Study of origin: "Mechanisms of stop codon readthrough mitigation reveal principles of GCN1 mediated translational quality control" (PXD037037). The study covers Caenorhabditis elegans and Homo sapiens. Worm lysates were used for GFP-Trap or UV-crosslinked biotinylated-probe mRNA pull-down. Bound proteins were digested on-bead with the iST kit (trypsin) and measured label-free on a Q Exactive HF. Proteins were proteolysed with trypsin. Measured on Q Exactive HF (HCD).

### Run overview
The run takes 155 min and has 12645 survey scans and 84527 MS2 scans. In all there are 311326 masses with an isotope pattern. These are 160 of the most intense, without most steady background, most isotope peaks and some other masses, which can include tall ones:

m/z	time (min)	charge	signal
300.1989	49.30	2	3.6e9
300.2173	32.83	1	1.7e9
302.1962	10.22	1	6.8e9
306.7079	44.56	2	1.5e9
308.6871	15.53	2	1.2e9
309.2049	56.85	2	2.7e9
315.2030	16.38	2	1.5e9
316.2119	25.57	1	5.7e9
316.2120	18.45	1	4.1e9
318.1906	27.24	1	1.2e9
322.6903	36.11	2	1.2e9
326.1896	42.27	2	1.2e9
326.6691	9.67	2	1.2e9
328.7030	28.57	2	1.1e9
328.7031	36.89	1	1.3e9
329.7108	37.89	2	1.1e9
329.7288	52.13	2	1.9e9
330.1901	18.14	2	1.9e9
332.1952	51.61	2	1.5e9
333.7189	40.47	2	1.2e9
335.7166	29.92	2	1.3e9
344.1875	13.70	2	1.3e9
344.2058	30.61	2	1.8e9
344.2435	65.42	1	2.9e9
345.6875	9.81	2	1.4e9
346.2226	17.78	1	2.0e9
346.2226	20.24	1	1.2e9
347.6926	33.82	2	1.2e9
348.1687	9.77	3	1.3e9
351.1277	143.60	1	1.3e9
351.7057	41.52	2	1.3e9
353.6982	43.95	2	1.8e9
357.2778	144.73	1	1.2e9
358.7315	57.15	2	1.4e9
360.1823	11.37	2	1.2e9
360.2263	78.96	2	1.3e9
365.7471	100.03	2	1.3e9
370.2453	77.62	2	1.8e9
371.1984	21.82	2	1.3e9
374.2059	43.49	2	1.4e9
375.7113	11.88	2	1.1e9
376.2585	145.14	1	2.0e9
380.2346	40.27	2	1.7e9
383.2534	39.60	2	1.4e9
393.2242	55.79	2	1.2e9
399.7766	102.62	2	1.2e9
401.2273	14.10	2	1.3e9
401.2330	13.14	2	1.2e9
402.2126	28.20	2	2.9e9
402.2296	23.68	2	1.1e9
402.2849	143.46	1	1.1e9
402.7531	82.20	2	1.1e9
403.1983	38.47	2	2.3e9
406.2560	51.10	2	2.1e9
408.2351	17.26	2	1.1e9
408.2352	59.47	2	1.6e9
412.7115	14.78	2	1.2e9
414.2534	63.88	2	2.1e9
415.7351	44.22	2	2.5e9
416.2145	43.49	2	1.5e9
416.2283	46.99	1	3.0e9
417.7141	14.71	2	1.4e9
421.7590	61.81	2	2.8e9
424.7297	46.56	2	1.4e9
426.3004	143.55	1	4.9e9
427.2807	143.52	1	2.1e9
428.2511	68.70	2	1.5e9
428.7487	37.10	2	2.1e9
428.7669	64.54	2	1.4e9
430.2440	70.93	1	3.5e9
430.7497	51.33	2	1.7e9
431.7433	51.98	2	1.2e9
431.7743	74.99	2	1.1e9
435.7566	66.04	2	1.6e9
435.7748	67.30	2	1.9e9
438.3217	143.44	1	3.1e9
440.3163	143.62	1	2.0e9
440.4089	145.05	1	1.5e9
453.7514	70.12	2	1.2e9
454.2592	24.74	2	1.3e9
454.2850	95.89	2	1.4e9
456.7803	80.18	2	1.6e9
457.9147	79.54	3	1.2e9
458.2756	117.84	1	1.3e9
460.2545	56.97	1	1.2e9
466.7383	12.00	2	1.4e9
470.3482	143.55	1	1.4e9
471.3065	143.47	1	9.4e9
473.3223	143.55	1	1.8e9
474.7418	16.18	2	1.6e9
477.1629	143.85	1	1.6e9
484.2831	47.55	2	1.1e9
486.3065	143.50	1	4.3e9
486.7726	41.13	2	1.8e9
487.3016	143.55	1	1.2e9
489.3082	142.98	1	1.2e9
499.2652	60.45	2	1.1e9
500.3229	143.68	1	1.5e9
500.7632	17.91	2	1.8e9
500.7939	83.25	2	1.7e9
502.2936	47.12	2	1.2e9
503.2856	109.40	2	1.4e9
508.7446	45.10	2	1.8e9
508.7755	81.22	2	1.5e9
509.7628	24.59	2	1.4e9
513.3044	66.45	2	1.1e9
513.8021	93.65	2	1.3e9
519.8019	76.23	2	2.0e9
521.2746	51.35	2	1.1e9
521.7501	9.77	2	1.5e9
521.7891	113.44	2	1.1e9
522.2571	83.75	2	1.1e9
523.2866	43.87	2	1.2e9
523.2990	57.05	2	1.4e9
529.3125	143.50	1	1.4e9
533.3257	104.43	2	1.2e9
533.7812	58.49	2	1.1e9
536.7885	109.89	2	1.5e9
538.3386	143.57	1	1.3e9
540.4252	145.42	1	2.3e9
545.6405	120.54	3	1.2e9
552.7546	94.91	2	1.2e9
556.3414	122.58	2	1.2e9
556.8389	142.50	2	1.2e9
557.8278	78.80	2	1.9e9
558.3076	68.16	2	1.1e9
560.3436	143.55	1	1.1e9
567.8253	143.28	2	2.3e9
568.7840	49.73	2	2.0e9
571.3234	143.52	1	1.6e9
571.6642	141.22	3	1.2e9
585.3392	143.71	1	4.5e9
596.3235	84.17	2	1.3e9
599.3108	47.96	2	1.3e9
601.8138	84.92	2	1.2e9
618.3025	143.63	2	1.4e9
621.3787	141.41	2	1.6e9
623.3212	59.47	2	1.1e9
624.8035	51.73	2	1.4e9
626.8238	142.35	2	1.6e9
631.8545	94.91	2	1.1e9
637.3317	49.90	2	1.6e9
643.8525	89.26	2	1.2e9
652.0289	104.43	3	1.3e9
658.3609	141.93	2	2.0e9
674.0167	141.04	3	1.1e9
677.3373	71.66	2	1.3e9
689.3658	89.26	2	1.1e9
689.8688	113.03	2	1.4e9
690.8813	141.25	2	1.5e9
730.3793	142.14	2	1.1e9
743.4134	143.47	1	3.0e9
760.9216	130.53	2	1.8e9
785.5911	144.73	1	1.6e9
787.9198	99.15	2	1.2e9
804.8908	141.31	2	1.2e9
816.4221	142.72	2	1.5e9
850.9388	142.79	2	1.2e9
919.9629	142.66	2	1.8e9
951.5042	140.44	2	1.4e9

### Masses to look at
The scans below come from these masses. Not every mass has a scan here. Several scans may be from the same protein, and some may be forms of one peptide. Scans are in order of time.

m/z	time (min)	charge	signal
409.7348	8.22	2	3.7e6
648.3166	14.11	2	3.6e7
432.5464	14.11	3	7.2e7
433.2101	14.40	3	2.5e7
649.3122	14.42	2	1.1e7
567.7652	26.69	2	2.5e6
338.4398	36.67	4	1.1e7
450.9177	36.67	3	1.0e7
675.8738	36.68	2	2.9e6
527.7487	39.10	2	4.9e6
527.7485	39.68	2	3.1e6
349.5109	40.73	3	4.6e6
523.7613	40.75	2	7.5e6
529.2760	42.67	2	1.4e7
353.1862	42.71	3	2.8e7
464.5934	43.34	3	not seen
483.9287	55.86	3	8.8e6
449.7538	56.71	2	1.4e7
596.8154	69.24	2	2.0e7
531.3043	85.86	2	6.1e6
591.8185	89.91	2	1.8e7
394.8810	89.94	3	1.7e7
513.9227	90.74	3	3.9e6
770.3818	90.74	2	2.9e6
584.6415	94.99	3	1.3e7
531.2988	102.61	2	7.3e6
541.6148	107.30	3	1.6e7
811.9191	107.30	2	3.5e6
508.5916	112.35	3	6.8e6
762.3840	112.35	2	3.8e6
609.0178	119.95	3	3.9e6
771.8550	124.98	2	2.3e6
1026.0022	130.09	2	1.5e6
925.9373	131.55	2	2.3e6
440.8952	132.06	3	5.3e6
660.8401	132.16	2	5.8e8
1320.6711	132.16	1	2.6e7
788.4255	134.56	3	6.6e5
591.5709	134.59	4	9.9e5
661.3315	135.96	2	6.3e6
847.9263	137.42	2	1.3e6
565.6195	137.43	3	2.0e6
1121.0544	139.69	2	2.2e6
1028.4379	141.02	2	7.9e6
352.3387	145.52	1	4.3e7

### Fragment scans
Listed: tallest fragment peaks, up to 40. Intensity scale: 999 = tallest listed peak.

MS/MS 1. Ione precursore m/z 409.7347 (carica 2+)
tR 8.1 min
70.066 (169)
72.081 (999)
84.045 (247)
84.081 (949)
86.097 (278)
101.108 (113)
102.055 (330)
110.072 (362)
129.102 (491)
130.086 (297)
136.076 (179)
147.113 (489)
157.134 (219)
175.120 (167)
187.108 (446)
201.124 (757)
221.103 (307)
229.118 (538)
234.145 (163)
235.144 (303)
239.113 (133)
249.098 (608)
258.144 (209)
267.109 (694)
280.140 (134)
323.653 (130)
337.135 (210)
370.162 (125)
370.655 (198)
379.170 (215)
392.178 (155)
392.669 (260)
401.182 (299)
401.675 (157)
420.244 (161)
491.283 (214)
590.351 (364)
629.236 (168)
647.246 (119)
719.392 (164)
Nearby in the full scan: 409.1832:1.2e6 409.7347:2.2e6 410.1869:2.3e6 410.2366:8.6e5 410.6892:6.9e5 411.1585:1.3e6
Sequences that fit:
1. VEVAK[+58.0055]SK (moderate)
From: Large ribosomal subunit protein eL22 (rpl-22, P52819), if the peptide is right
Peak identities:
mz,ion
72.081,Imm-V
84.081,Imm-K-17
201.124,a2
229.118,b2
129.102,y1-18
147.113,y1
590.351,y5
102.055,Imm-E
130.086,y1-17
84.045,Imm-E-18
491.283,y4
719.392,y6
234.145,y2
420.244,y3
101.108,Imm-K

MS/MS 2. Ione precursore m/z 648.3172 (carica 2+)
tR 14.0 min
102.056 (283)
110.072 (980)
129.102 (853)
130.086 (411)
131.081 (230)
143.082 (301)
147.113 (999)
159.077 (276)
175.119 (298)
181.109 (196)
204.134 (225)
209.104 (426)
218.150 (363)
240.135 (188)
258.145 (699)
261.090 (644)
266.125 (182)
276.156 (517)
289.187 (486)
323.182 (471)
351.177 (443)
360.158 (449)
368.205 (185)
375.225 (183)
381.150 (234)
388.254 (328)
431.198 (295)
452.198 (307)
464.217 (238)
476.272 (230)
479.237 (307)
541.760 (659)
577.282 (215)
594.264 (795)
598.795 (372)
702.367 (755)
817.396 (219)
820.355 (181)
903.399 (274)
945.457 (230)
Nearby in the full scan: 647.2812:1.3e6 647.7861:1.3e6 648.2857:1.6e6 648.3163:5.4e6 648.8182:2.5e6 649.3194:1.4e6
Sequences that fit:
1. AAAHQDPETVEK (very strong)
From: Major facilitator superfamily (MFS) profile domain-containing protein (mct-3, Q93896)
Peak identities:
mz,ion
147.113,y1
110.072,Imm-H
129.102,y1-18
594.264,b6
702.367,y6
258.145,y2-18
541.760,y9^2+
276.156,y2
323.182,a4
351.177,b4
209.104,AH internal
130.086,y1-17
452.198,b9-18^2+
479.237,b5
143.082,b2
102.056,Imm-E
903.399,b9-18
381.150,HQD internal
945.457,y8
476.272,y4
817.396,y7
577.282,y10^2+
181.109,AH-28 internal
375.225,y3
266.125,HQ internal
820.355,b8

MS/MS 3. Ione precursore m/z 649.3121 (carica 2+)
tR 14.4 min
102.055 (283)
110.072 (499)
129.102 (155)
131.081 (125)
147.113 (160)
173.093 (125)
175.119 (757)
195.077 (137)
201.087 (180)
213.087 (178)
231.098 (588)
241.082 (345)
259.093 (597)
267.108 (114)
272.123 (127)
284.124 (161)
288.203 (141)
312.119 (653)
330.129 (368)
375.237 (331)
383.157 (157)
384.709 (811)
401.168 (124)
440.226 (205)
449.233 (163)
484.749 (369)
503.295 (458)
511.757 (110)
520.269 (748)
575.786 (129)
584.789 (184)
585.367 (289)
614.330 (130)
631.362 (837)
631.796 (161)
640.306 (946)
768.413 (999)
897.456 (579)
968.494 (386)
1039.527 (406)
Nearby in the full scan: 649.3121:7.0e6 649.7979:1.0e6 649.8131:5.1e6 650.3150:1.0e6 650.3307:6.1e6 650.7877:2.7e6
Sequences that fit:
1. EEAAEHQQSLR (very strong)
From: Major facilitator superfamily (MFS) profile domain-containing protein (mct-3, Q93896)
Peak identities:
mz,ion
768.413,y6
640.306,prec-18^2+
384.709,y6^2+
175.119,y1
520.269,y9^2+
312.119,b3-18
259.093,b2
231.098,a2
897.456,y7
110.072,Imm-H
503.295,y4
1039.527,y9
968.494,y8
484.749,y8^2+
330.129,b3
241.082,b2-18
375.237,y3
102.055,a1
440.226,y7-18^2+
584.789,y10^2+
201.087,EA internal
449.233,y7^2+
383.157,b4-18
288.203,y2
614.330,y5-17
575.786,y10-18^2+
272.123,EAA internal
173.093,EA-28 internal
401.168,b4
267.108,EH internal
511.757,y9-17^2+

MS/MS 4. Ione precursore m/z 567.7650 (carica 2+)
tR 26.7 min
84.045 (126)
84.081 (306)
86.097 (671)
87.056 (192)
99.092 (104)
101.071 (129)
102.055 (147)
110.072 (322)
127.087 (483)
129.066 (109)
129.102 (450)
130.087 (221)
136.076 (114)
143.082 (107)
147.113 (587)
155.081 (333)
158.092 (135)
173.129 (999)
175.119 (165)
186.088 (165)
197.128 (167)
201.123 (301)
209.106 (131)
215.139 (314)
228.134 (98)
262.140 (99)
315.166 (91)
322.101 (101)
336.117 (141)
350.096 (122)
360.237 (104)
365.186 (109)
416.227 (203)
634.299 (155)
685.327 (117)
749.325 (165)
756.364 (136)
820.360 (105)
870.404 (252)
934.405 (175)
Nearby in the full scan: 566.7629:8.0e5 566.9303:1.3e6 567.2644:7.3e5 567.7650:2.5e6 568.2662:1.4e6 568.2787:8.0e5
Sequences that fit:
1. SLNADAM[+15.9949]GPSR (very strong)
From: Endonuclease G, mitochondrial (cps-6, Q95NM6)
Peak identities:
mz,ion
173.129,a2
86.097,Imm-L/I
201.123,b2
870.404,y9-64
416.227,y4
87.056,Imm-N
934.405,y9
175.119,y1
749.325,y7
634.299,y6
756.364,y8-64
158.092,y1-17
685.327,y7-64
820.360,y8
315.166,b3

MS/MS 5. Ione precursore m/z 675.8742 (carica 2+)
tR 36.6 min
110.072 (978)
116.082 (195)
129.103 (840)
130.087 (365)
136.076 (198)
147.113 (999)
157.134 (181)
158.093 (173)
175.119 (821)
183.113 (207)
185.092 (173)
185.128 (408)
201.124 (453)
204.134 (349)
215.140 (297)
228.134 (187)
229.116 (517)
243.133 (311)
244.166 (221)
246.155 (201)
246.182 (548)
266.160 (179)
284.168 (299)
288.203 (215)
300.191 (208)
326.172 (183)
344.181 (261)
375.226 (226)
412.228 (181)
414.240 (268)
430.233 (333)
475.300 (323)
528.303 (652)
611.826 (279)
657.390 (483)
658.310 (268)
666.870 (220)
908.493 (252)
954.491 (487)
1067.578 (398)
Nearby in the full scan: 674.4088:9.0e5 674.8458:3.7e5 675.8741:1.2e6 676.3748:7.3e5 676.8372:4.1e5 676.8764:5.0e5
Sequences that fit:
1. LETVPREEIHK (very strong)
From: Branched-chain-amino-acid aminotransferase, cytosolic (bcat-1, P54688)
Peak identities:
mz,ion
147.113,y1
110.072,Imm-H
129.103,y1-18
954.491,b8
1067.578,b9
130.087,y1-17
243.133,b2
284.168,y2
215.140,a2
344.181,b3
908.493,y7
666.870,prec-18^2+
326.172,b3-18
266.160,y2-18

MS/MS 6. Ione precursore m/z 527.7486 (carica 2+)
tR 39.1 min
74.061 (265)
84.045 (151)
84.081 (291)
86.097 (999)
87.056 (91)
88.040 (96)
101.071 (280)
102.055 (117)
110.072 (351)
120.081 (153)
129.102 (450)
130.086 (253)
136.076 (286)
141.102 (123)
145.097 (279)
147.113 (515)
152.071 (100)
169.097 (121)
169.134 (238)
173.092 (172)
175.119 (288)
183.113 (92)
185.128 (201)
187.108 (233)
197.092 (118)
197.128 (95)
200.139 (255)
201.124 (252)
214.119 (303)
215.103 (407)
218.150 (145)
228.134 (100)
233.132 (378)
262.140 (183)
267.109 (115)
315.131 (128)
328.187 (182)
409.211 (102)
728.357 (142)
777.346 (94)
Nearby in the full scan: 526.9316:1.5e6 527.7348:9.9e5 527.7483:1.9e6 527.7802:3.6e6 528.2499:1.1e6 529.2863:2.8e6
Sequences that fit:
1. M[+15.9949]LQEQFDK (strong)
From: SCP domain-containing protein (CELE_Y43F8C.5, Q9XWP2)
Peak identities:
mz,ion
86.097,Imm-L/I
147.113,y1
129.102,y1-18
233.132,a2
84.081,Imm-K-17
101.071,Imm-Q
130.086,y1-17
262.140,y2
120.081,Imm-F
84.045,Imm-E-18
102.055,Imm-E
409.211,y3
88.040,Imm-D
197.128,b2-64
777.346,y6-17

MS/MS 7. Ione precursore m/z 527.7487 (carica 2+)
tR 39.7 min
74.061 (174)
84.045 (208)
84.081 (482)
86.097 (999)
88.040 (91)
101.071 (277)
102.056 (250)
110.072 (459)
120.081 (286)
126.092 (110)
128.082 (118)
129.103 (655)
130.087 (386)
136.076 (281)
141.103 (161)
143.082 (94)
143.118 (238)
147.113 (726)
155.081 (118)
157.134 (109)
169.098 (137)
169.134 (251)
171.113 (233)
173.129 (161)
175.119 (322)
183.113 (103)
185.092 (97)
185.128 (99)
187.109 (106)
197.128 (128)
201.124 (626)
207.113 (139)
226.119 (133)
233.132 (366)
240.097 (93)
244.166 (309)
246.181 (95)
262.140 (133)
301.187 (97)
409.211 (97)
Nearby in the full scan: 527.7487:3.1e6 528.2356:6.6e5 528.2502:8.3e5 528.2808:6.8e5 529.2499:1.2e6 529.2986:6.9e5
Same precursor as scan 6. Recurring here: scan 6's y1, y2 and y3.
Sequences that fit:
1. M[+15.9949]LQEQFDK (strong)
From: SCP domain-containing protein (CELE_Y43F8C.5, Q9XWP2)
Peak identities:
mz,ion
86.097,Imm-L/I
147.113,y1
129.103,y1-18
84.081,Imm-K-17
130.087,y1-17
233.132,a2
120.081,Imm-F
101.071,Imm-Q
102.056,Imm-E
84.045,Imm-E-18
262.140,y2
197.128,b2-64
409.211,y3
88.040,Imm-D

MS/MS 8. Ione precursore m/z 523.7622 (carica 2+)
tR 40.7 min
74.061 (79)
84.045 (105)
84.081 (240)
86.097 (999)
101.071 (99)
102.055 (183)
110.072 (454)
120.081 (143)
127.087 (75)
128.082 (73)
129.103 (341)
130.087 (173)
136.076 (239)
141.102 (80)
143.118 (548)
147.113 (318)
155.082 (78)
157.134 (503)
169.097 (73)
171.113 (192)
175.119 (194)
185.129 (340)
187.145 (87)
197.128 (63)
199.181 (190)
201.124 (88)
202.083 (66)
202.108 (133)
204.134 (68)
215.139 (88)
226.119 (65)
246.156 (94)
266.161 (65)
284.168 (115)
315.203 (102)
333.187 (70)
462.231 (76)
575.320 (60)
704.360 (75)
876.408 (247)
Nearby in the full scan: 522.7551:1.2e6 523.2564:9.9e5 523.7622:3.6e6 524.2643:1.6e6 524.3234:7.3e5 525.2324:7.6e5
Sequences that fit:
1. AVGDELETGR (very strong)
From: COP9 signalosome complex subunit 5 (csn-5, P91001)
Peak identities:
mz,ion
86.097,Imm-L/I
143.118,a2
876.408,y8
175.119,y1
171.113,b2
102.055,Imm-E
84.045,Imm-E-18
74.061,Imm-T
462.231,y4
704.360,y6
333.187,y3
575.320,y5

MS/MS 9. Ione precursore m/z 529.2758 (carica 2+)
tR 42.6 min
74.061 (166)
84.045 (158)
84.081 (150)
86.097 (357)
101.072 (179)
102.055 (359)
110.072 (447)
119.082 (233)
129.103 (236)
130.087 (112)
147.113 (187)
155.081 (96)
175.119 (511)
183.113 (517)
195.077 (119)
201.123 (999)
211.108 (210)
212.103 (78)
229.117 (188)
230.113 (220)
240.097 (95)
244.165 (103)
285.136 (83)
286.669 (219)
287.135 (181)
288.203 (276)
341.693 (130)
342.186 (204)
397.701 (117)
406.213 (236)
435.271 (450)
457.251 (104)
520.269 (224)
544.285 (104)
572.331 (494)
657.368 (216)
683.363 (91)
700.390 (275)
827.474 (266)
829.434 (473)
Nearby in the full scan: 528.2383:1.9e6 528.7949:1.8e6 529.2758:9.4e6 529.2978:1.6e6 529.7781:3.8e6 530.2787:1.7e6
Sequences that fit:
1. EVEQHFLR (very strong)
From: SCP domain-containing protein (CELE_Y43F8C.5, Q9XWP2)
Peak identities:
mz,ion
201.123,a2
175.119,y1
572.331,y4
829.434,y6
435.271,y3
110.072,Imm-H
102.055,a1
86.097,Imm-L/I
288.203,y2
700.390,y5
406.213,y6-18^2+
520.269,prec-18^2+
286.669,y4^2+
211.108,b2-18
342.186,y5-17^2+
229.117,b2
101.072,Imm-Q
84.045,Imm-E-18
683.363,y5-17
285.136,HF internal

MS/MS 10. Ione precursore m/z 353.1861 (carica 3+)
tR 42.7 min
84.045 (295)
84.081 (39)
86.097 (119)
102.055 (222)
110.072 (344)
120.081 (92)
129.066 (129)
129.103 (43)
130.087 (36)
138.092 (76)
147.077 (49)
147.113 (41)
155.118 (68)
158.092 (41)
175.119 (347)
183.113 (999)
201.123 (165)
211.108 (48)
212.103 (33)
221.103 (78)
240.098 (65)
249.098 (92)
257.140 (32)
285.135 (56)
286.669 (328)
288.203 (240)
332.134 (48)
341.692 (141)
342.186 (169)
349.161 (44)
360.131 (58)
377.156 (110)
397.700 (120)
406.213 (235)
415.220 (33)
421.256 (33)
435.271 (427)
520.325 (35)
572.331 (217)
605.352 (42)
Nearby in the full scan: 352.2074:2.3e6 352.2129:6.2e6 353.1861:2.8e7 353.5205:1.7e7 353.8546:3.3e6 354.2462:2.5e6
Same neutral mass as scan 9, in a different charge state and at about the same time. Recurring here: that scan's y1, y2, y3, y4 and y4^2+.
Sequences that fit:
1. EVEQHFLR (very strong)
From: SCP domain-containing protein (CELE_Y43F8C.5, Q9XWP2)
Peak identities:
mz,ion
435.271,y3
175.119,y1
110.072,Imm-H
286.669,y4^2+
84.045,Imm-E-18
288.203,y2
406.213,y6-18^2+
102.055,a1
572.331,y4
342.186,y5-17^2+
201.123,a2
86.097,Imm-L/I
120.081,Imm-F
285.135,HF internal
211.108,b2-18
158.092,y1-17
415.220,y6^2+
257.140,HF-28 internal

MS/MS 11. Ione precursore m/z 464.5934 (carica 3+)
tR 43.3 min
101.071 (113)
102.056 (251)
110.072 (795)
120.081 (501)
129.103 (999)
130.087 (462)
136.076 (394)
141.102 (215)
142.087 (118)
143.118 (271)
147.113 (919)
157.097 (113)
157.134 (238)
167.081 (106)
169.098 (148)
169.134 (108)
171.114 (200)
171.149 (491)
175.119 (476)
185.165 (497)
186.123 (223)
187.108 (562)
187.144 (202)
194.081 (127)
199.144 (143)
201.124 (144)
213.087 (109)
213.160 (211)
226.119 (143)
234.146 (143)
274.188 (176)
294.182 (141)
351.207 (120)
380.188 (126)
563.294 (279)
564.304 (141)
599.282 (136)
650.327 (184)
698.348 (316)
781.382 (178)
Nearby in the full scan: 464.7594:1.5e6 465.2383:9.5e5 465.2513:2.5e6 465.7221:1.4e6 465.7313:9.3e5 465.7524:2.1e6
Sequences that fit:
1. VVAVNKNTYEVR (strong)
From: Large ribosomal subunit protein eL22 (rpl-22, P52819)
Peak identities:
mz,ion
171.149,a2
175.119,y1
136.076,Imm-Y
102.056,Imm-E
650.327,y5-17
781.382,y6
274.188,y2
199.144,b2

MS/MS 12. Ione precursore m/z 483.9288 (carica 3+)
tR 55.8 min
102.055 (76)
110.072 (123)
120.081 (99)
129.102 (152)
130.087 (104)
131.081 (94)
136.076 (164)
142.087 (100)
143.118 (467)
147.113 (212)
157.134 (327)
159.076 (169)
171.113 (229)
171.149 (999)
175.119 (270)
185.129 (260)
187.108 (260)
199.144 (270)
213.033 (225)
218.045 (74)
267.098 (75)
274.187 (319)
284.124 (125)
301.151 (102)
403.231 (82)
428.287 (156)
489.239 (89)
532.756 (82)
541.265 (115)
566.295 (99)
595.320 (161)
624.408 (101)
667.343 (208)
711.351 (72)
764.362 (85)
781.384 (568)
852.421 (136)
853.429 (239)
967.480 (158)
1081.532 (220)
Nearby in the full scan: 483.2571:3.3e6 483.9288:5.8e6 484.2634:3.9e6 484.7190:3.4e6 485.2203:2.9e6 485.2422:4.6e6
Against scan 11, this peptide measures about 58.01 Da heavier. Recurring here: that scan's b2, y1, y2 and y6.
Sequences that fit:
1. VVAVNK[+58.0055]NTYEVR (moderate)
From: Large ribosomal subunit protein eL22 (rpl-22, P52819), if the peptide is right
Peak identities:
mz,ion
171.149,a2
781.384,y6
143.118,VA-28 internal
274.187,y2
175.119,y1
199.144,b2
171.113,VA internal
1081.532,y8
667.343,y5
136.076,Imm-Y
967.480,y7
541.265,y8^2+
301.151,NK[+58.0055] internal
566.295,y4
764.362,y6-17
532.756,y8-17^2+
403.231,y3
102.055,Imm-E

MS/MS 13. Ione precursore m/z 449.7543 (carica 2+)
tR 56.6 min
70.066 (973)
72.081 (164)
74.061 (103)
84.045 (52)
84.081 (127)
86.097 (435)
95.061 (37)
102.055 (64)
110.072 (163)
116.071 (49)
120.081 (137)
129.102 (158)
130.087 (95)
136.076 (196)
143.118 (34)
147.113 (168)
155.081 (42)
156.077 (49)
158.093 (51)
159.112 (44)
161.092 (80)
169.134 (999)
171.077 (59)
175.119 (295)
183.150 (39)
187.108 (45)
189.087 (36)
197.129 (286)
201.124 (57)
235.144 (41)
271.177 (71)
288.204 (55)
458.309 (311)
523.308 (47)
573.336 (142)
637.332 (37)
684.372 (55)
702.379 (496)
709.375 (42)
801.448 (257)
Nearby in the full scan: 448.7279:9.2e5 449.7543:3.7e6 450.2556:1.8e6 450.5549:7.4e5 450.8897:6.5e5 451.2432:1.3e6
Sequences that fit:
1. PVEDGILR (very strong)
From: Large ribosomal subunit protein eL22 (rpl-22, P52819)
Peak identities:
mz,ion
169.134,a2
70.066,Imm-P
702.379,y6
86.097,Imm-L/I
458.309,y4
175.119,y1
197.129,b2
801.448,y7
72.081,Imm-V
573.336,y5
271.177,y2-17
102.055,Imm-E
288.204,y2
684.372,y6-18
84.045,Imm-E-18
158.093,y1-17

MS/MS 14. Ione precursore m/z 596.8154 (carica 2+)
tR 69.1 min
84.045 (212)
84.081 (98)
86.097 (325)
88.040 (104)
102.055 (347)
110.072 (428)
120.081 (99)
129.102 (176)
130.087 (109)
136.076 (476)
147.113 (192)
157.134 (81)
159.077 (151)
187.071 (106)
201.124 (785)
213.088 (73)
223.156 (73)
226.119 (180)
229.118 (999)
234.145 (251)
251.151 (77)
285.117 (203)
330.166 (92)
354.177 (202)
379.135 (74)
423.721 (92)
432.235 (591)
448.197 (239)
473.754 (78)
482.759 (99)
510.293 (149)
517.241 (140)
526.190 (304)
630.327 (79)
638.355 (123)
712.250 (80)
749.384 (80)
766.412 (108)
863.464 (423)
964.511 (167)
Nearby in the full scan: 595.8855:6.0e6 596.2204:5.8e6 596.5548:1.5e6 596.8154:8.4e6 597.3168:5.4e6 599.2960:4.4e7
Sequences that fit:
1. VETPQQYLSK (very strong)
From: Major facilitator superfamily (MFS) profile domain-containing protein (mct-3, Q93896)
Peak identities:
mz,ion
229.118,b2
201.124,a2
432.235,y7^2+
136.076,Imm-Y
863.464,y7
102.055,Imm-E
86.097,Imm-L/I
234.145,y2
84.045,Imm-E-18
354.177,PQQ internal
147.113,y1
226.119,PQ internal
129.102,y1-18
964.511,y8
510.293,y4
517.241,PQQY internal
638.355,y5
130.087,y1-17
766.412,y6
482.759,y8^2+
84.081,Imm-K-17
423.721,y7-17^2+
330.166,b3
749.384,y6-17
630.327,PQQYL internal
473.754,y8-18^2+

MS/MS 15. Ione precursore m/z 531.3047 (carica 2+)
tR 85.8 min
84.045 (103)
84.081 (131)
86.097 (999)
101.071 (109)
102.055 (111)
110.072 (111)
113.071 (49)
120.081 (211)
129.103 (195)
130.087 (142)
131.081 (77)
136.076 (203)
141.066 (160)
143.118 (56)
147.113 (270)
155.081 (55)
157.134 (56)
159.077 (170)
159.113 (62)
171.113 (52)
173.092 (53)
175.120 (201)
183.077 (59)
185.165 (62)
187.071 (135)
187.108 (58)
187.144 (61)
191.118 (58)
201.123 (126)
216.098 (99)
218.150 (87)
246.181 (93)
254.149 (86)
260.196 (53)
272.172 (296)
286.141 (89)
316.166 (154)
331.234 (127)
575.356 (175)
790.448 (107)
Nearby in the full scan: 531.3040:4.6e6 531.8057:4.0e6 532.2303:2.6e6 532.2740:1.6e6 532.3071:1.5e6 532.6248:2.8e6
Sequences that fit:
1. GTISQPFAIK (very strong)
From: Mitochondrial Ribosomal Protein, Small (mrps-21, Q9GYI2)
Peak identities:
mz,ion
86.097,Imm-L/I
147.113,y1
120.081,Imm-F
129.103,y1-18
575.356,y5
159.077,b2
141.066,b2-18
316.166,PFA internal
130.087,y1-17
84.081,Imm-K-17
331.234,y3
201.123,IS internal
101.071,Imm-Q
790.448,y7
84.045,Imm-Q-17
216.098,SQ internal
254.149,b3-18
131.081,a2
260.196,y2

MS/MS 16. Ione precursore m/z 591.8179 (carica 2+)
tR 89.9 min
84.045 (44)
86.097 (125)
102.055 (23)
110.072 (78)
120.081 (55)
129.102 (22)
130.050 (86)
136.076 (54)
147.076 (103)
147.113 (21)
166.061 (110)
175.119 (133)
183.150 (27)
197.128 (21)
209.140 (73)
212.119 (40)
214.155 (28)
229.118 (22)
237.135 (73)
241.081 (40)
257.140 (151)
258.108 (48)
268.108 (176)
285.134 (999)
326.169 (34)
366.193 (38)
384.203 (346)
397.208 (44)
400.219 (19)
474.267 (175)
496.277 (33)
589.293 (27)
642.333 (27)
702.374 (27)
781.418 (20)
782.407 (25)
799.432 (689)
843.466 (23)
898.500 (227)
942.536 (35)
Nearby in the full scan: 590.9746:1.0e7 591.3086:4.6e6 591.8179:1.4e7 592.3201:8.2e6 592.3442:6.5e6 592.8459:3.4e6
Sequences that fit:
1. FHVPLDAVER (very strong)
From: Endonuclease G, mitochondrial (cps-6, Q95NM6)
Peak identities:
mz,ion
285.134,b2
799.432,y7
384.203,b3
898.500,y8
474.267,y4
257.140,a2
175.119,y1
86.097,Imm-L/I
110.072,Imm-H
237.135,HV internal
209.140,HV-28 internal
120.081,Imm-F
397.208,PLDA internal
84.045,Imm-E-18
366.193,b3-18
326.169,PLD internal
496.277,PLDAV internal
589.293,y5
702.374,y6
782.407,y7-17
102.055,Imm-E
229.118,LD internal
197.128,VP internal
781.418,y7-18
400.219,y7^2+

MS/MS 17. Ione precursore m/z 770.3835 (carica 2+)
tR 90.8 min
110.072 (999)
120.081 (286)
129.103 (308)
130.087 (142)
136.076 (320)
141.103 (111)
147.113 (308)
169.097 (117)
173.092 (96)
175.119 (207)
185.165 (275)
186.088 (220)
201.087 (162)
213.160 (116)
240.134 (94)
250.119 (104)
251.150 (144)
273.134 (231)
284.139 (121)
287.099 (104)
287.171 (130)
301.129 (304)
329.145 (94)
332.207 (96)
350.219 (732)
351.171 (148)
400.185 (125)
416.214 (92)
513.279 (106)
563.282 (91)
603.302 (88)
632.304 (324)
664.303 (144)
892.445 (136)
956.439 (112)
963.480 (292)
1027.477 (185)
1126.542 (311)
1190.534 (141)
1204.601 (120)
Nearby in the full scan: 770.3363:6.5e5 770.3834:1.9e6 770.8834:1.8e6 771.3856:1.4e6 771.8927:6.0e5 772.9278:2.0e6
Sequences that fit:
1. VLHYASELFEGM[+15.9949]K (very strong)
From: Branched-chain-amino-acid aminotransferase, cytosolic (bcat-1, P54688)
Peak identities:
mz,ion
110.072,Imm-H
350.219,b3
632.304,y11-64^2+
136.076,Imm-Y
1126.542,y10-64
129.103,y1-18
147.113,y1
301.129,HY internal
963.480,y9-64
120.081,Imm-F
185.165,a2
273.134,HY-28 internal
1027.477,y9
351.171,y3
251.150,LH internal
664.303,y11^2+
130.087,y1-17
1190.534,y10
892.445,y8-64
287.171,y3-64
213.160,b2
956.439,y8
513.279,b4
332.207,b3-18
416.214,y4-64
563.282,y5-64

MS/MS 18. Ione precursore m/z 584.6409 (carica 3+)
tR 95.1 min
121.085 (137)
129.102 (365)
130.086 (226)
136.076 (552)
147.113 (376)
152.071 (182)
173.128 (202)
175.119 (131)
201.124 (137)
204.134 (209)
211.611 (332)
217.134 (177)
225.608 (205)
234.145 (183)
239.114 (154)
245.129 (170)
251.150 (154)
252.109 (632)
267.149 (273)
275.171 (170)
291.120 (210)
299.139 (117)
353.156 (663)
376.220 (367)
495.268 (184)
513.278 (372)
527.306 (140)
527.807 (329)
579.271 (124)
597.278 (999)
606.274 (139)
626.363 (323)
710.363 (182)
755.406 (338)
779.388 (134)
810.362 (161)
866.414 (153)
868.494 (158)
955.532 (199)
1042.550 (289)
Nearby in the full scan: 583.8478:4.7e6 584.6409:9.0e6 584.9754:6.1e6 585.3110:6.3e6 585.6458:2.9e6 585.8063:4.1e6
Sequences that fit:
1. HNTPFLSSLELHTAGK (very strong)
From: Major facilitator superfamily (MFS) profile domain-containing protein (mct-3, Q93896)
Peak identities:
mz,ion
597.278,b5
353.156,b3
252.109,b2
147.113,y1
513.278,y5
376.220,y4
129.102,y1-18
755.406,y7
626.363,y6
1042.550,y10
130.086,y1-17
204.134,y2
225.608,b4^2+
173.128,LS-28 internal
495.268,y5-18
710.363,b6
217.134,PF-28 internal
275.171,y3
245.129,PF internal
868.494,y8
251.150,LH internal
239.114,HT internal
866.414,b8-18
201.124,LS internal
779.388,b7-18
579.271,b5-18
299.139,b5^2+

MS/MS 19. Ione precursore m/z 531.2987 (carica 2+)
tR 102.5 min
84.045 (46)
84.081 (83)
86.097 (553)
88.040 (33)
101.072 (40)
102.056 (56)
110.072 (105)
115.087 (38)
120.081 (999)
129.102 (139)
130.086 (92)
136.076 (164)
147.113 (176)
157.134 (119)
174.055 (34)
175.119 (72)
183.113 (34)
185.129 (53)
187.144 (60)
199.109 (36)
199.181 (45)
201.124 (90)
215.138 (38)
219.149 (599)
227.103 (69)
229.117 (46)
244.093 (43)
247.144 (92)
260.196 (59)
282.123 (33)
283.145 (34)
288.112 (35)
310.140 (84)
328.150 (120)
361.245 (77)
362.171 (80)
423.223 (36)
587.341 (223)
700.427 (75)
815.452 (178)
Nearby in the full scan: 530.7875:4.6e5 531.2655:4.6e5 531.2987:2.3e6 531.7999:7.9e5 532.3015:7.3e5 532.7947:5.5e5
Sequences that fit:
1. FVDLPETIK (very strong)
From: Alpha,alpha-trehalose-phosphate synthase [UDP-forming] 2 (tps-2, O45380)
Peak identities:
mz,ion
120.081,Imm-F
219.149,a2
86.097,Imm-L/I
587.341,y5
815.452,y7
147.113,y1
129.102,y1-18
328.150,PET internal
130.086,y1-17
247.144,b2
201.124,DL-28 internal
310.140,PET-18 internal
84.081,Imm-K-17
362.171,b3
361.245,y3
700.427,y6
227.103,PE internal
187.144,TI-28 internal
260.196,y2
102.056,Imm-E
229.117,DL internal
84.045,Imm-E-18
215.138,TI internal
199.109,PE-28 internal
88.040,Imm-D

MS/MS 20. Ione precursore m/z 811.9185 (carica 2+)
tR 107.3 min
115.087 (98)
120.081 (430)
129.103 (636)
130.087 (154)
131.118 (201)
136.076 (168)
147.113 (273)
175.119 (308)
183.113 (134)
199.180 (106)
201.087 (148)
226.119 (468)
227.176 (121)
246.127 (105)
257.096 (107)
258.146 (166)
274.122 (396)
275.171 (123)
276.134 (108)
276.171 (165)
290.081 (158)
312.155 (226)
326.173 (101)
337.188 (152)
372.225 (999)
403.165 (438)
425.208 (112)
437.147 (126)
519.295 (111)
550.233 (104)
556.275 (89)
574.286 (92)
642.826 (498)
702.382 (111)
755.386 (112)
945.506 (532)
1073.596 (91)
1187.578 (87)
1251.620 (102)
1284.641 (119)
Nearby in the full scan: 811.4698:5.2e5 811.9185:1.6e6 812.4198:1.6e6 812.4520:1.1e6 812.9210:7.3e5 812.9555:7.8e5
Sequences that fit:
1. LC[+57.0215]EFKPDITFPQK (very strong)
From: Endonuclease G, mitochondrial (cps-6, Q95NM6)
Peak identities:
mz,ion
372.225,y3
129.103,y1-18
945.506,y8
226.119,PQ internal
403.165,b3
120.081,Imm-F
274.122,b2
147.113,y1
258.146,y2-17
276.171,FK internal
290.081,C[+57.0215]E internal
130.087,y1-17
437.147,C[+57.0215]EF internal
275.171,y2
519.295,y4
246.127,a2
550.233,b4
1251.620,b10
326.173,PDI internal
574.286,PDITF internal
1073.596,y9

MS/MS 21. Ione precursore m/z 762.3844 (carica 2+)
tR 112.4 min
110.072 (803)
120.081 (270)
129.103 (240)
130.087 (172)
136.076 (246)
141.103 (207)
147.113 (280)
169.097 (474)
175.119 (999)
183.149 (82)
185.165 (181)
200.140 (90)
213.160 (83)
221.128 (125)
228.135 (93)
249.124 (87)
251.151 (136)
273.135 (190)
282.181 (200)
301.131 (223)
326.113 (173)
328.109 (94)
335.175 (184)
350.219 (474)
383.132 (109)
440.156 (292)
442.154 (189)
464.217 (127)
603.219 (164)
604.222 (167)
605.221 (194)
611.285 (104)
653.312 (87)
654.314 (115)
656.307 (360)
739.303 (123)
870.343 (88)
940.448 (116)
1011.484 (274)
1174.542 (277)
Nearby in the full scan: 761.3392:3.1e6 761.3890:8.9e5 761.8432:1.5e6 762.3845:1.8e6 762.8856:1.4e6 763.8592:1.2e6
Compared with scan 17, the neutral mass is about 16.00 Da lighter. Recurring here: that scan's b2, b3 and y1. Moved by the same mass, divided by the ion's charge: scan 17's y3 to 335.175, y8 to 940.448, y9 to 1011.484, y10 to 1174.542, y11^2+ to 656.307.
Sequences that fit:
1. VLHYASELFEGMK (very strong)
From: Branched-chain-amino-acid aminotransferase, cytosolic (bcat-1, P54688)
Peak identities:
mz,ion
110.072,Imm-H
350.219,b3
656.307,y11^2+
147.113,y1
1174.542,y10
1011.484,y9
120.081,Imm-F
136.076,Imm-Y
129.103,y1-18
301.131,HY internal
273.135,HY-28 internal
335.175,y3
185.165,a2
130.087,y1-17
251.151,LH internal
464.217,y4
940.448,y8
611.285,y5
213.160,b2

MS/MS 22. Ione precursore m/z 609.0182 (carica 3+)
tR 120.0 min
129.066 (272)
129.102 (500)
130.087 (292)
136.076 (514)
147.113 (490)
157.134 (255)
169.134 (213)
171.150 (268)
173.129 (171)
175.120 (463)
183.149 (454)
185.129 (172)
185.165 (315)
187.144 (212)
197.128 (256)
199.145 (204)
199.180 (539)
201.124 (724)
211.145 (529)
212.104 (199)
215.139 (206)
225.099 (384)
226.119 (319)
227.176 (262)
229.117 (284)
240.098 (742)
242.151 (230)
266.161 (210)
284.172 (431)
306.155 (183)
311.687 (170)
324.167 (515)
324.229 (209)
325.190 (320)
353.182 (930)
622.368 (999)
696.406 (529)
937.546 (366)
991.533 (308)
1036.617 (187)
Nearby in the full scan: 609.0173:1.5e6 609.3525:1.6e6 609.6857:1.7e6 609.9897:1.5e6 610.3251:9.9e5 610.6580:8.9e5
Sequences that fit:
1. [-17.0265]-QQLIVSHVTTIPQIHK (strong)
From: Late endosomal/lysosomal adaptor and MAPK and MTOR activator 5 (lmtr-3, Q8WQG5)
Peak identities:
mz,ion
622.368,y5
353.182,b3
240.098,b2
324.167,VSH internal
129.102,y1-18
147.113,y1
284.172,y2
937.546,y8
325.190,a3
130.087,y1-17
266.161,y2-18
212.104,a2
1036.617,y9
306.155,VSH-18 internal
311.687,y5^2+

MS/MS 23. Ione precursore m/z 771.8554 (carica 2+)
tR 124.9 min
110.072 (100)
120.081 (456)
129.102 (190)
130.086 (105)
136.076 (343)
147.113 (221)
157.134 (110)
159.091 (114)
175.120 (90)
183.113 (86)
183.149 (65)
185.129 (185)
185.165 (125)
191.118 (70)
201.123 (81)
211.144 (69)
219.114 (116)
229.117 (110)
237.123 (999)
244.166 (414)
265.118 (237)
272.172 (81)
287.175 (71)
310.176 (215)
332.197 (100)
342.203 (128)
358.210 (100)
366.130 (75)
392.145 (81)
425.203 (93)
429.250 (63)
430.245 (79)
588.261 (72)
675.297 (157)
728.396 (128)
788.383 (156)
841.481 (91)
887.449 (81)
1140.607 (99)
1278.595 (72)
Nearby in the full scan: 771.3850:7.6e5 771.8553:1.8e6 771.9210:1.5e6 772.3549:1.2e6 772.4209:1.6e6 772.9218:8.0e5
Sequences that fit:
1. TYEDFVLSYDYK (very strong)
From: Endonuclease G, mitochondrial (cps-6, Q95NM6)
Peak identities:
mz,ion
237.123,a2
120.081,Imm-F
136.076,Imm-Y
265.118,b2
147.113,y1
310.176,y2
129.102,y1-18
675.297,y5
788.383,y6
130.086,y1-17
425.203,y3
183.113,LS-18 internal
201.123,LS internal
887.449,y7
392.145,EDF internal
366.130,SYD internal
1278.595,y10
588.261,y4
Probably mixed in: IAFAGNQLADLANPK, charge 2, m/z 771.92; its peaks: b2 185.129, y2 244.166, b3 332.197, y3 358.210, y7 728.396, y8 841.481, y11 1140.607

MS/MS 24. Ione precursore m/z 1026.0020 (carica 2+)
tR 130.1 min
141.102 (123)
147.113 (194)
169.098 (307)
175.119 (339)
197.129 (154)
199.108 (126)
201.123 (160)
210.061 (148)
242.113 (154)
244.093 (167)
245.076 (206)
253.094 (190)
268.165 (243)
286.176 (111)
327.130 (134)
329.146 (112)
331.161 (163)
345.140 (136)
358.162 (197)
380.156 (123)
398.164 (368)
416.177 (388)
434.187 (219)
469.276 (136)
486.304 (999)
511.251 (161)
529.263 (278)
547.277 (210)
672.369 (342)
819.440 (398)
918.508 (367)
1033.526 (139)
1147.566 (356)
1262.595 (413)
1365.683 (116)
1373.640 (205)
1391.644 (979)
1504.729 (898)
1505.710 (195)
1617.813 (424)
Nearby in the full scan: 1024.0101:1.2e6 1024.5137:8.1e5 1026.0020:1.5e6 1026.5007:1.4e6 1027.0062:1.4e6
Sequences that fit:
1. SSSTALIEDNDVFGEPTIR (very strong)
From: U3 small nucleolar RNA-associated protein 15 homolog (CELE_Y23H5B.5, Q9N477)
Peak identities:
mz,ion
486.304,y4
1391.644,y12
1504.729,y13
1617.813,y14
1262.595,y11
819.440,y7
416.177,b5-18
918.508,y8
1147.566,y10
672.369,y6
175.119,y1
529.263,b6-18
268.165,TAL-18 internal
434.187,b5
547.277,b6
245.076,ED internal
1373.640,y12-18
358.162,IED internal
244.093,b3-18
1033.526,y9
345.140,b4-18
469.276,y4-17
199.108,PT internal
329.146,NDV internal
286.176,TAL internal

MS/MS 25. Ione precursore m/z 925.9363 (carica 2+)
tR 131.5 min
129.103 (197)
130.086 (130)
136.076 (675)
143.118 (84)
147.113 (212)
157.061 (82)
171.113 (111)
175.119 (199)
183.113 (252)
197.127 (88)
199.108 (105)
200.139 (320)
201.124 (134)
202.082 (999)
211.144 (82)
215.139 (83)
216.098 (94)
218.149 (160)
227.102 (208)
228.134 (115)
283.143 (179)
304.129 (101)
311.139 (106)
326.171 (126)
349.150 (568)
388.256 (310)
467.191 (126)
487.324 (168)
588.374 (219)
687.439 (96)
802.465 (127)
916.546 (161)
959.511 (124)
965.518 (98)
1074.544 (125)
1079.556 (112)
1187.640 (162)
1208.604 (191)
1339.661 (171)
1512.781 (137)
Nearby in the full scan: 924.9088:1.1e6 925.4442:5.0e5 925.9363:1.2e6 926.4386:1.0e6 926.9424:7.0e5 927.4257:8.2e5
Sequences that fit:
1. SNFYMENYDVTVGLAK (very strong)
From: Monoglyceride lipase faah-4 (faah-4, Q9U217)
Peak identities:
mz,ion
202.082,b2
136.076,Imm-Y
349.150,b3
200.139,y2-18
388.256,y4
588.374,y6
147.113,y1
129.103,y1-18
1208.604,y11
283.143,FY-28 internal
1339.661,y12
487.324,y5
218.149,y2
201.124,y2-17
130.086,y1-17
802.465,y8
171.113,GL internal
311.139,FY internal
965.518,y9
687.439,y7
143.118,GL-28 internal

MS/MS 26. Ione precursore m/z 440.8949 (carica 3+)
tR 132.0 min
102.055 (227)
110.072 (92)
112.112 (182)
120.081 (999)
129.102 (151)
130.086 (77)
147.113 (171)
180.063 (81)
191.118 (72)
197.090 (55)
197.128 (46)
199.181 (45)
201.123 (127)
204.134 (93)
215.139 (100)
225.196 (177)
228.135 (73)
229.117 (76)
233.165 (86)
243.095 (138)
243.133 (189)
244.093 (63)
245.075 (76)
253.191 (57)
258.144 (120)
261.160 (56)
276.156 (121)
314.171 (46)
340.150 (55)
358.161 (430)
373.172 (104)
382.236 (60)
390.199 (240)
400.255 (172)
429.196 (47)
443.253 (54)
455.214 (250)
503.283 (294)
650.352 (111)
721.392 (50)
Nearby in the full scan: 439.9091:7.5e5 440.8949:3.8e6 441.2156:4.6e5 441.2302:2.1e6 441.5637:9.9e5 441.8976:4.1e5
Sequences that fit:
1. IEDLEAFLNEK (very strong)
From: Large ribosomal subunit protein eL22 (rpl-22, P52819)
Peak identities:
mz,ion
120.081,Imm-F
358.161,b3
503.283,y4
390.199,y3
102.055,Imm-E
243.133,b2
147.113,y1
129.102,y1-18
201.123,DL-28 internal
276.156,y2
258.144,y2-18
650.352,y5
373.172,y3-17
215.139,a2
233.165,FL-28 internal
130.086,y1-17
245.075,ED internal
229.117,DL internal
228.135,LN internal
244.093,NE internal
261.160,FL internal
340.150,b3-18
721.392,y6
429.196,DLEA internal
314.171,LEA internal

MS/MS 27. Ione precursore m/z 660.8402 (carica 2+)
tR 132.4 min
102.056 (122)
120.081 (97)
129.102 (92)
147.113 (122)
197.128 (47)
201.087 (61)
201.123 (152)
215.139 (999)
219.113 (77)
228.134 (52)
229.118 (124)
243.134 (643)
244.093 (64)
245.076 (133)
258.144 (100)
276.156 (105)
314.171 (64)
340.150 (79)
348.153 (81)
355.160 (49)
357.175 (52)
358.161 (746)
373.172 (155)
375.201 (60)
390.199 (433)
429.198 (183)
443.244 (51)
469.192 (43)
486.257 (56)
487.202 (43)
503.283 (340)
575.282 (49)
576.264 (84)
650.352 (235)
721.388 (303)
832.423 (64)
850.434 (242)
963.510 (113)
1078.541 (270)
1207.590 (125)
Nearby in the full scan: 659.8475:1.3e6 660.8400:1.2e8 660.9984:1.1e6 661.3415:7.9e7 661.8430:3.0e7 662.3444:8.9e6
The same neutral mass as scan 26, at another charge and at about the same time. The peaks in common include scan 26's b2, b3, y1, y2, y3, y4, y5 and y6.
Sequences that fit:
1. IEDLEAFLNEK (very strong)
From: Large ribosomal subunit protein eL22 (rpl-22, P52819)
Peak identities:
mz,ion
215.139,a2
358.161,b3
243.134,b2
390.199,y3
503.283,y4
721.388,y6
1078.541,y9
850.434,y7
650.352,y5
429.198,DLEA internal
373.172,y3-17
201.123,DL-28 internal
245.076,ED internal
1207.590,y10
229.118,DL internal
102.056,Imm-E
147.113,y1
963.510,y8
276.156,y2
258.144,y2-18
120.081,Imm-F
129.102,y1-18
348.153,EAF internal
340.150,b3-18
219.113,AF internal
244.093,NE internal
832.423,y7-18
314.171,LEA internal
201.087,EA internal
375.201,FLN internal
486.257,y4-17
357.175,LNE internal
228.134,LN internal
487.202,EDLE internal

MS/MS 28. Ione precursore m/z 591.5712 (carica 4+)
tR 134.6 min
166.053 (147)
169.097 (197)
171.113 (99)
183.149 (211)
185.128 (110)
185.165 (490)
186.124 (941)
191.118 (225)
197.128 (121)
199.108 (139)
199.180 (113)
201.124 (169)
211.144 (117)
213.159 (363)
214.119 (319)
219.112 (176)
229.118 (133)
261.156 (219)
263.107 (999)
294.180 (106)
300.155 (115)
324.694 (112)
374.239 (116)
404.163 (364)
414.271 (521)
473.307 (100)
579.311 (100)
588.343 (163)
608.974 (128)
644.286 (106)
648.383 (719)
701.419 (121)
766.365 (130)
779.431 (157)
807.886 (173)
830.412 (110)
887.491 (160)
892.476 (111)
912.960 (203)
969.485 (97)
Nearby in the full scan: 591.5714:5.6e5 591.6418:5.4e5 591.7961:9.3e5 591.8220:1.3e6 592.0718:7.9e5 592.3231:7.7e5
Sequences that fit:
1. NVIVLPLHSQMTSINHGDIFK (strong)
From: Probable ATP-dependent RNA helicase spindle-E (ythc-2, Q20644)
Peak identities:
mz,ion
186.124,a2
214.119,b2
912.960,y16^2+
807.886,y14^2+
608.974,y16^3+
830.412,y7
294.180,y2
579.311,y5
969.485,y17^2+

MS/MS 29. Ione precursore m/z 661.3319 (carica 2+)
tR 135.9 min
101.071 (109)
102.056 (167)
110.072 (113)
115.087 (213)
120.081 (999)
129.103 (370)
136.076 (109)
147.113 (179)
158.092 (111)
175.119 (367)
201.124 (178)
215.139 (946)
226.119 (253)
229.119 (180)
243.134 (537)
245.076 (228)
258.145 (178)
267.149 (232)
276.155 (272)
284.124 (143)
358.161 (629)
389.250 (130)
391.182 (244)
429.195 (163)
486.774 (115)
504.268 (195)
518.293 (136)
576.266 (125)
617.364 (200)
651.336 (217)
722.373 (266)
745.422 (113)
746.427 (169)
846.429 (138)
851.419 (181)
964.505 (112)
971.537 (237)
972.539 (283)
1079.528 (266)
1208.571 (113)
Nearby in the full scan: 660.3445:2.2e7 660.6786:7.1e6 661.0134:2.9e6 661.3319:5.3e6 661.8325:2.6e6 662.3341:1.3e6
Against scan 27, the neutral mass is about 0.98 Da heavier. The peaks in common include scan 27's b2, b3, y1 and y2. Shifted by that mass: scan 27's y3 to 391.182, y4 to 504.268, y5 to 651.336, y6 to 722.373, y7 to 851.419.
Sequences that fit:
1. IEDLEAFLN[+0.9840]EK (very strong)
From: Large ribosomal subunit protein eL22 (rpl-22, P52819)
Peak identities:
mz,ion
120.081,Imm-F
215.139,a2
358.161,b3
243.134,b2
129.103,y1-18
276.155,y2
1079.528,y9
722.373,y6
391.182,y3
245.076,ED internal
651.336,y5
504.268,y4
851.419,y7
229.119,DL internal
147.113,y1
201.124,DL-28 internal
258.145,y2-18
102.056,Imm-E
1208.571,y10
964.505,y8

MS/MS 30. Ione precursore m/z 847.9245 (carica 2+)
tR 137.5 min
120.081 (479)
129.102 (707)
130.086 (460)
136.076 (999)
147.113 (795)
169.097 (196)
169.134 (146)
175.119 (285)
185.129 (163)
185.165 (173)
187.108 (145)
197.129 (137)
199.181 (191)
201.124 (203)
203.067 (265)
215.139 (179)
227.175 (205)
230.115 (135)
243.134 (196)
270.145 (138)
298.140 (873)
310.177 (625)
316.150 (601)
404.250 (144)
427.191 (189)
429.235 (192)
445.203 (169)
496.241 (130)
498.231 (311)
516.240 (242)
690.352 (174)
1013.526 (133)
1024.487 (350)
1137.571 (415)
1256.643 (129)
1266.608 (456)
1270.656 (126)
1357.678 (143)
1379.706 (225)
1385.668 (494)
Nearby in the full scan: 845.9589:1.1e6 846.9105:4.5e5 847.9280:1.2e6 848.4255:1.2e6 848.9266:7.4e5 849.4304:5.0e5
Sequences that fit:
1. DSLLELGREWGEYK (very strong)
From: Branched-chain-amino-acid aminotransferase, cytosolic (bcat-1, P54688)
Peak identities:
mz,ion
136.076,Imm-Y
298.140,b3-18
147.113,y1
129.102,y1-18
310.177,y2
316.150,b3
1385.668,b12
130.086,y1-17
1266.608,y10
1137.571,y9
1024.487,y8
203.067,b2
1379.706,y11
227.175,LL internal
201.124,SL internal
243.134,LE internal
429.235,b4
199.181,LL-28 internal
215.139,LE-28 internal
690.352,y11^2+
1357.678,a12
1013.526,b9
496.241,y4

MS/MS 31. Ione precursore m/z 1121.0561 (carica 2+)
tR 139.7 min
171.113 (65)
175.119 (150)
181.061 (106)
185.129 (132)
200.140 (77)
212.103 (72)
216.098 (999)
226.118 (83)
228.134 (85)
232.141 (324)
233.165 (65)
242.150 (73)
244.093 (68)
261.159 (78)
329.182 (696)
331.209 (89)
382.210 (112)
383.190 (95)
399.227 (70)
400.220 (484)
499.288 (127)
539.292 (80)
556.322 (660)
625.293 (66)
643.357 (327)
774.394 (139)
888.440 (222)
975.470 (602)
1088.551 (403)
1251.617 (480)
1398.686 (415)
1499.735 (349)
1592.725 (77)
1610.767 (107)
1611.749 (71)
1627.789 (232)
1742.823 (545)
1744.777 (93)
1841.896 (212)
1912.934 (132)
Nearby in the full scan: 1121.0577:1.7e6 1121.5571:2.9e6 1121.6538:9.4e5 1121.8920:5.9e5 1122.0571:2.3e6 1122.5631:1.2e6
Sequences that fit:
1. SQLAVDQTFYLSNMSPQVGR (very strong)
From: Endonuclease G, mitochondrial (cps-6, Q95NM6)
Peak identities:
mz,ion
216.098,b2
329.182,b3
556.322,y5
975.470,y9
1742.823,y15
400.220,b4
1251.617,y11
1398.686,y12
1088.551,y10
1499.735,y13
643.357,y6
232.141,y2
1627.789,y14
888.440,y8
1841.896,y16
175.119,y1
774.394,y7
185.129,LA internal
1912.934,y17
499.288,b5
382.210,b4-18
1610.767,y14-17
383.190,b4-17
331.209,y3
228.134,QV internal
226.118,PQ internal
539.292,y5-17
200.140,QV-28 internal
242.150,QL internal
399.227,LAVD internal
244.093,DQ internal
171.113,AV internal

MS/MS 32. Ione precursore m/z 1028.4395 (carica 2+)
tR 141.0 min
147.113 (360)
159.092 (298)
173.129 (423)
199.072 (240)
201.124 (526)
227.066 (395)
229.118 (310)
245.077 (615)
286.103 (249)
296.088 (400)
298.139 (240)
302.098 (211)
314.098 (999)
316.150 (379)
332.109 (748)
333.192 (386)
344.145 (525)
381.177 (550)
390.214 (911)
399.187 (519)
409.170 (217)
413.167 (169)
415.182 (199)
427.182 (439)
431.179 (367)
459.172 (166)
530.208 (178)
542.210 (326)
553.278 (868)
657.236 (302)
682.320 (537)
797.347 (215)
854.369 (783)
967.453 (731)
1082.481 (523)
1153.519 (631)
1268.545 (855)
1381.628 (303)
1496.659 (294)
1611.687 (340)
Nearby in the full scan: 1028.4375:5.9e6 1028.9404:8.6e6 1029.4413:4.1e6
Sequences that fit:
1. EDSLDDLDADLGDEYGWK (very strong)
From: Transmembrane 9 superfamily member (CELE_Y41D4A.4, U4PRX8)
Peak identities:
mz,ion
314.098,b3-18
390.214,y3
553.278,y4
1268.545,y11
854.369,y7
332.109,b3
967.453,y8
1153.519,y10
245.077,b2
682.320,y5
201.124,SL internal
344.145,LDD internal
1082.481,y9
427.182,b4-18
173.129,SL-28 internal
227.066,b2-18
333.192,y2
316.150,DSL internal
431.179,DSLD internal
147.113,y1
1611.687,y14
542.210,b5-18
229.118,LD internal
1381.628,y12
657.236,b6-18
159.092,Imm-W
1496.659,y13
298.139,DSL-18 internal
797.347,y6
302.098,DAD internal
415.182,DLDA internal
459.172,DDLD internal

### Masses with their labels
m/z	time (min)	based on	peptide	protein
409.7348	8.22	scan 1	VEVAK[+58.0055]SK (uncertain)	rpl-22, if the peptide is right
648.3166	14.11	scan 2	AAAHQDPETVEK	mct-3
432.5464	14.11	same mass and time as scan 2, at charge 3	AAAHQDPETVEK	mct-3
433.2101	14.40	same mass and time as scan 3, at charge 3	EEAAEHQQSLR	mct-3
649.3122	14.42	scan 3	EEAAEHQQSLR	mct-3
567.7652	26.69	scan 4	SLNADAM[+15.9949]GPSR	cps-6
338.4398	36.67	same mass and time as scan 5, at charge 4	LETVPREEIHK	bcat-1
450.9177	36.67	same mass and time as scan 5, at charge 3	LETVPREEIHK	bcat-1
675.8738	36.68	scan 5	LETVPREEIHK	bcat-1
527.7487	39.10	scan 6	M[+15.9949]LQEQFDK	SCP domain-containing protein (Q9XWP2)
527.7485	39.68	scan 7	M[+15.9949]LQEQFDK	SCP domain-containing protein (Q9XWP2)
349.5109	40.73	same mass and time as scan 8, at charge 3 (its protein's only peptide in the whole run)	AVGDELETGR	csn-5 (rests on one peptide)
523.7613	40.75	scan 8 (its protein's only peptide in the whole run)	AVGDELETGR	csn-5 (rests on one peptide)
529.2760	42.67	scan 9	EVEQHFLR	SCP domain-containing protein (Q9XWP2)
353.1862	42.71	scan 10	EVEQHFLR	SCP domain-containing protein (Q9XWP2)
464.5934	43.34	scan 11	VVAVNKNTYEVR	rpl-22
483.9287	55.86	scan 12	VVAVNK[+58.0055]NTYEVR (uncertain)	rpl-22, if the peptide is right
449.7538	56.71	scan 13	PVEDGILR	rpl-22
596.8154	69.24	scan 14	VETPQQYLSK	mct-3
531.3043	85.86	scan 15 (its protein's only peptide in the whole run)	GTISQPFAIK	mrps-21 (rests on one peptide)
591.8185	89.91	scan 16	FHVPLDAVER	cps-6
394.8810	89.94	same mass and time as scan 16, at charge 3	FHVPLDAVER	cps-6
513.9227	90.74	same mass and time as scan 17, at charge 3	VLHYASELFEGM[+15.9949]K	bcat-1
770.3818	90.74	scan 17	VLHYASELFEGM[+15.9949]K	bcat-1
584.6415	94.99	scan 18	HNTPFLSSLELHTAGK	mct-3
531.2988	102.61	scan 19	FVDLPETIK	tps-2
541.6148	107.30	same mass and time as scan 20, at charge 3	LC[+57.0215]EFKPDITFPQK	cps-6
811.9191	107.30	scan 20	LC[+57.0215]EFKPDITFPQK	cps-6
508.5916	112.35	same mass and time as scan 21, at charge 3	VLHYASELFEGMK	bcat-1
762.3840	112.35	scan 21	VLHYASELFEGMK	bcat-1
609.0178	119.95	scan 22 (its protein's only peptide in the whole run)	[-17.0265]-QQLIVSHVTTIPQIHK	lmtr-3 (rests on one peptide)
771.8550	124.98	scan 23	TYEDFVLSYDYK	cps-6
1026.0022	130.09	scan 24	SSSTALIEDNDVFGEPTIR	U3 small nucleolar RNA-associated protein 15 homolog (Q9N477)
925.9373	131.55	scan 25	SNFYMENYDVTVGLAK	faah-4
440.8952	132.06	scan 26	IEDLEAFLNEK	rpl-22
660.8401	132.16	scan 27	IEDLEAFLNEK	rpl-22
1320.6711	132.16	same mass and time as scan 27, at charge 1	IEDLEAFLNEK	rpl-22
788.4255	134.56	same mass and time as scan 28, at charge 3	NVIVLPLHSQMTSINHGDIFK	ythc-2
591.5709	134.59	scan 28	NVIVLPLHSQMTSINHGDIFK	ythc-2
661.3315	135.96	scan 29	IEDLEAFLN[+0.9840]EK	rpl-22
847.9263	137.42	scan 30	DSLLELGREWGEYK	bcat-1
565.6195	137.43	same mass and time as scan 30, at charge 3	DSLLELGREWGEYK	bcat-1
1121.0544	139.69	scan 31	SQLAVDQTFYLSNMSPQVGR	cps-6
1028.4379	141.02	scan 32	EDSLDDLDADLGDEYGWK	Transmembrane 9 superfamily member (U4PRX8)
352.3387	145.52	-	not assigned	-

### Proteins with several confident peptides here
- Scans 2, 3, 14 and 18: 4 peptides of Major facilitator superfamily (MFS) profile domain-containing protein (mct-3, Q93896). These scans cover residues 12-23, 254-269, 323-333 and 338-347 of its 596 residues.
- Scans 4, 16, 20, 23 and 31: 5 peptides of Endonuclease G, mitochondrial (cps-6, Q95NM6). These scans cover residues 55-65, 82-93, 119-131, 158-177 and 271-280 of its 308 residues.
- Scans 5, 17, 21 and 30: 3 peptides of Branched-chain-amino-acid aminotransferase, cytosolic (bcat-1, P54688). These scans cover residues 27-37, 110-122 and 315-328 of its 415 residues.
- Scans 6, 7, 9 and 10: 2 peptides of SCP domain-containing protein (CELE_Y43F8C.5, Q9XWP2). These scans cover residues 34-49 of its 245 residues.
- Scans 11, 13, 26, 27 and 29: 3 peptides of Large ribosomal subunit protein eL22 (rpl-22, P52819). These scans cover residues 30-48 and 104-115 of its 130 residues. Scans 1 and 12 may belong here too.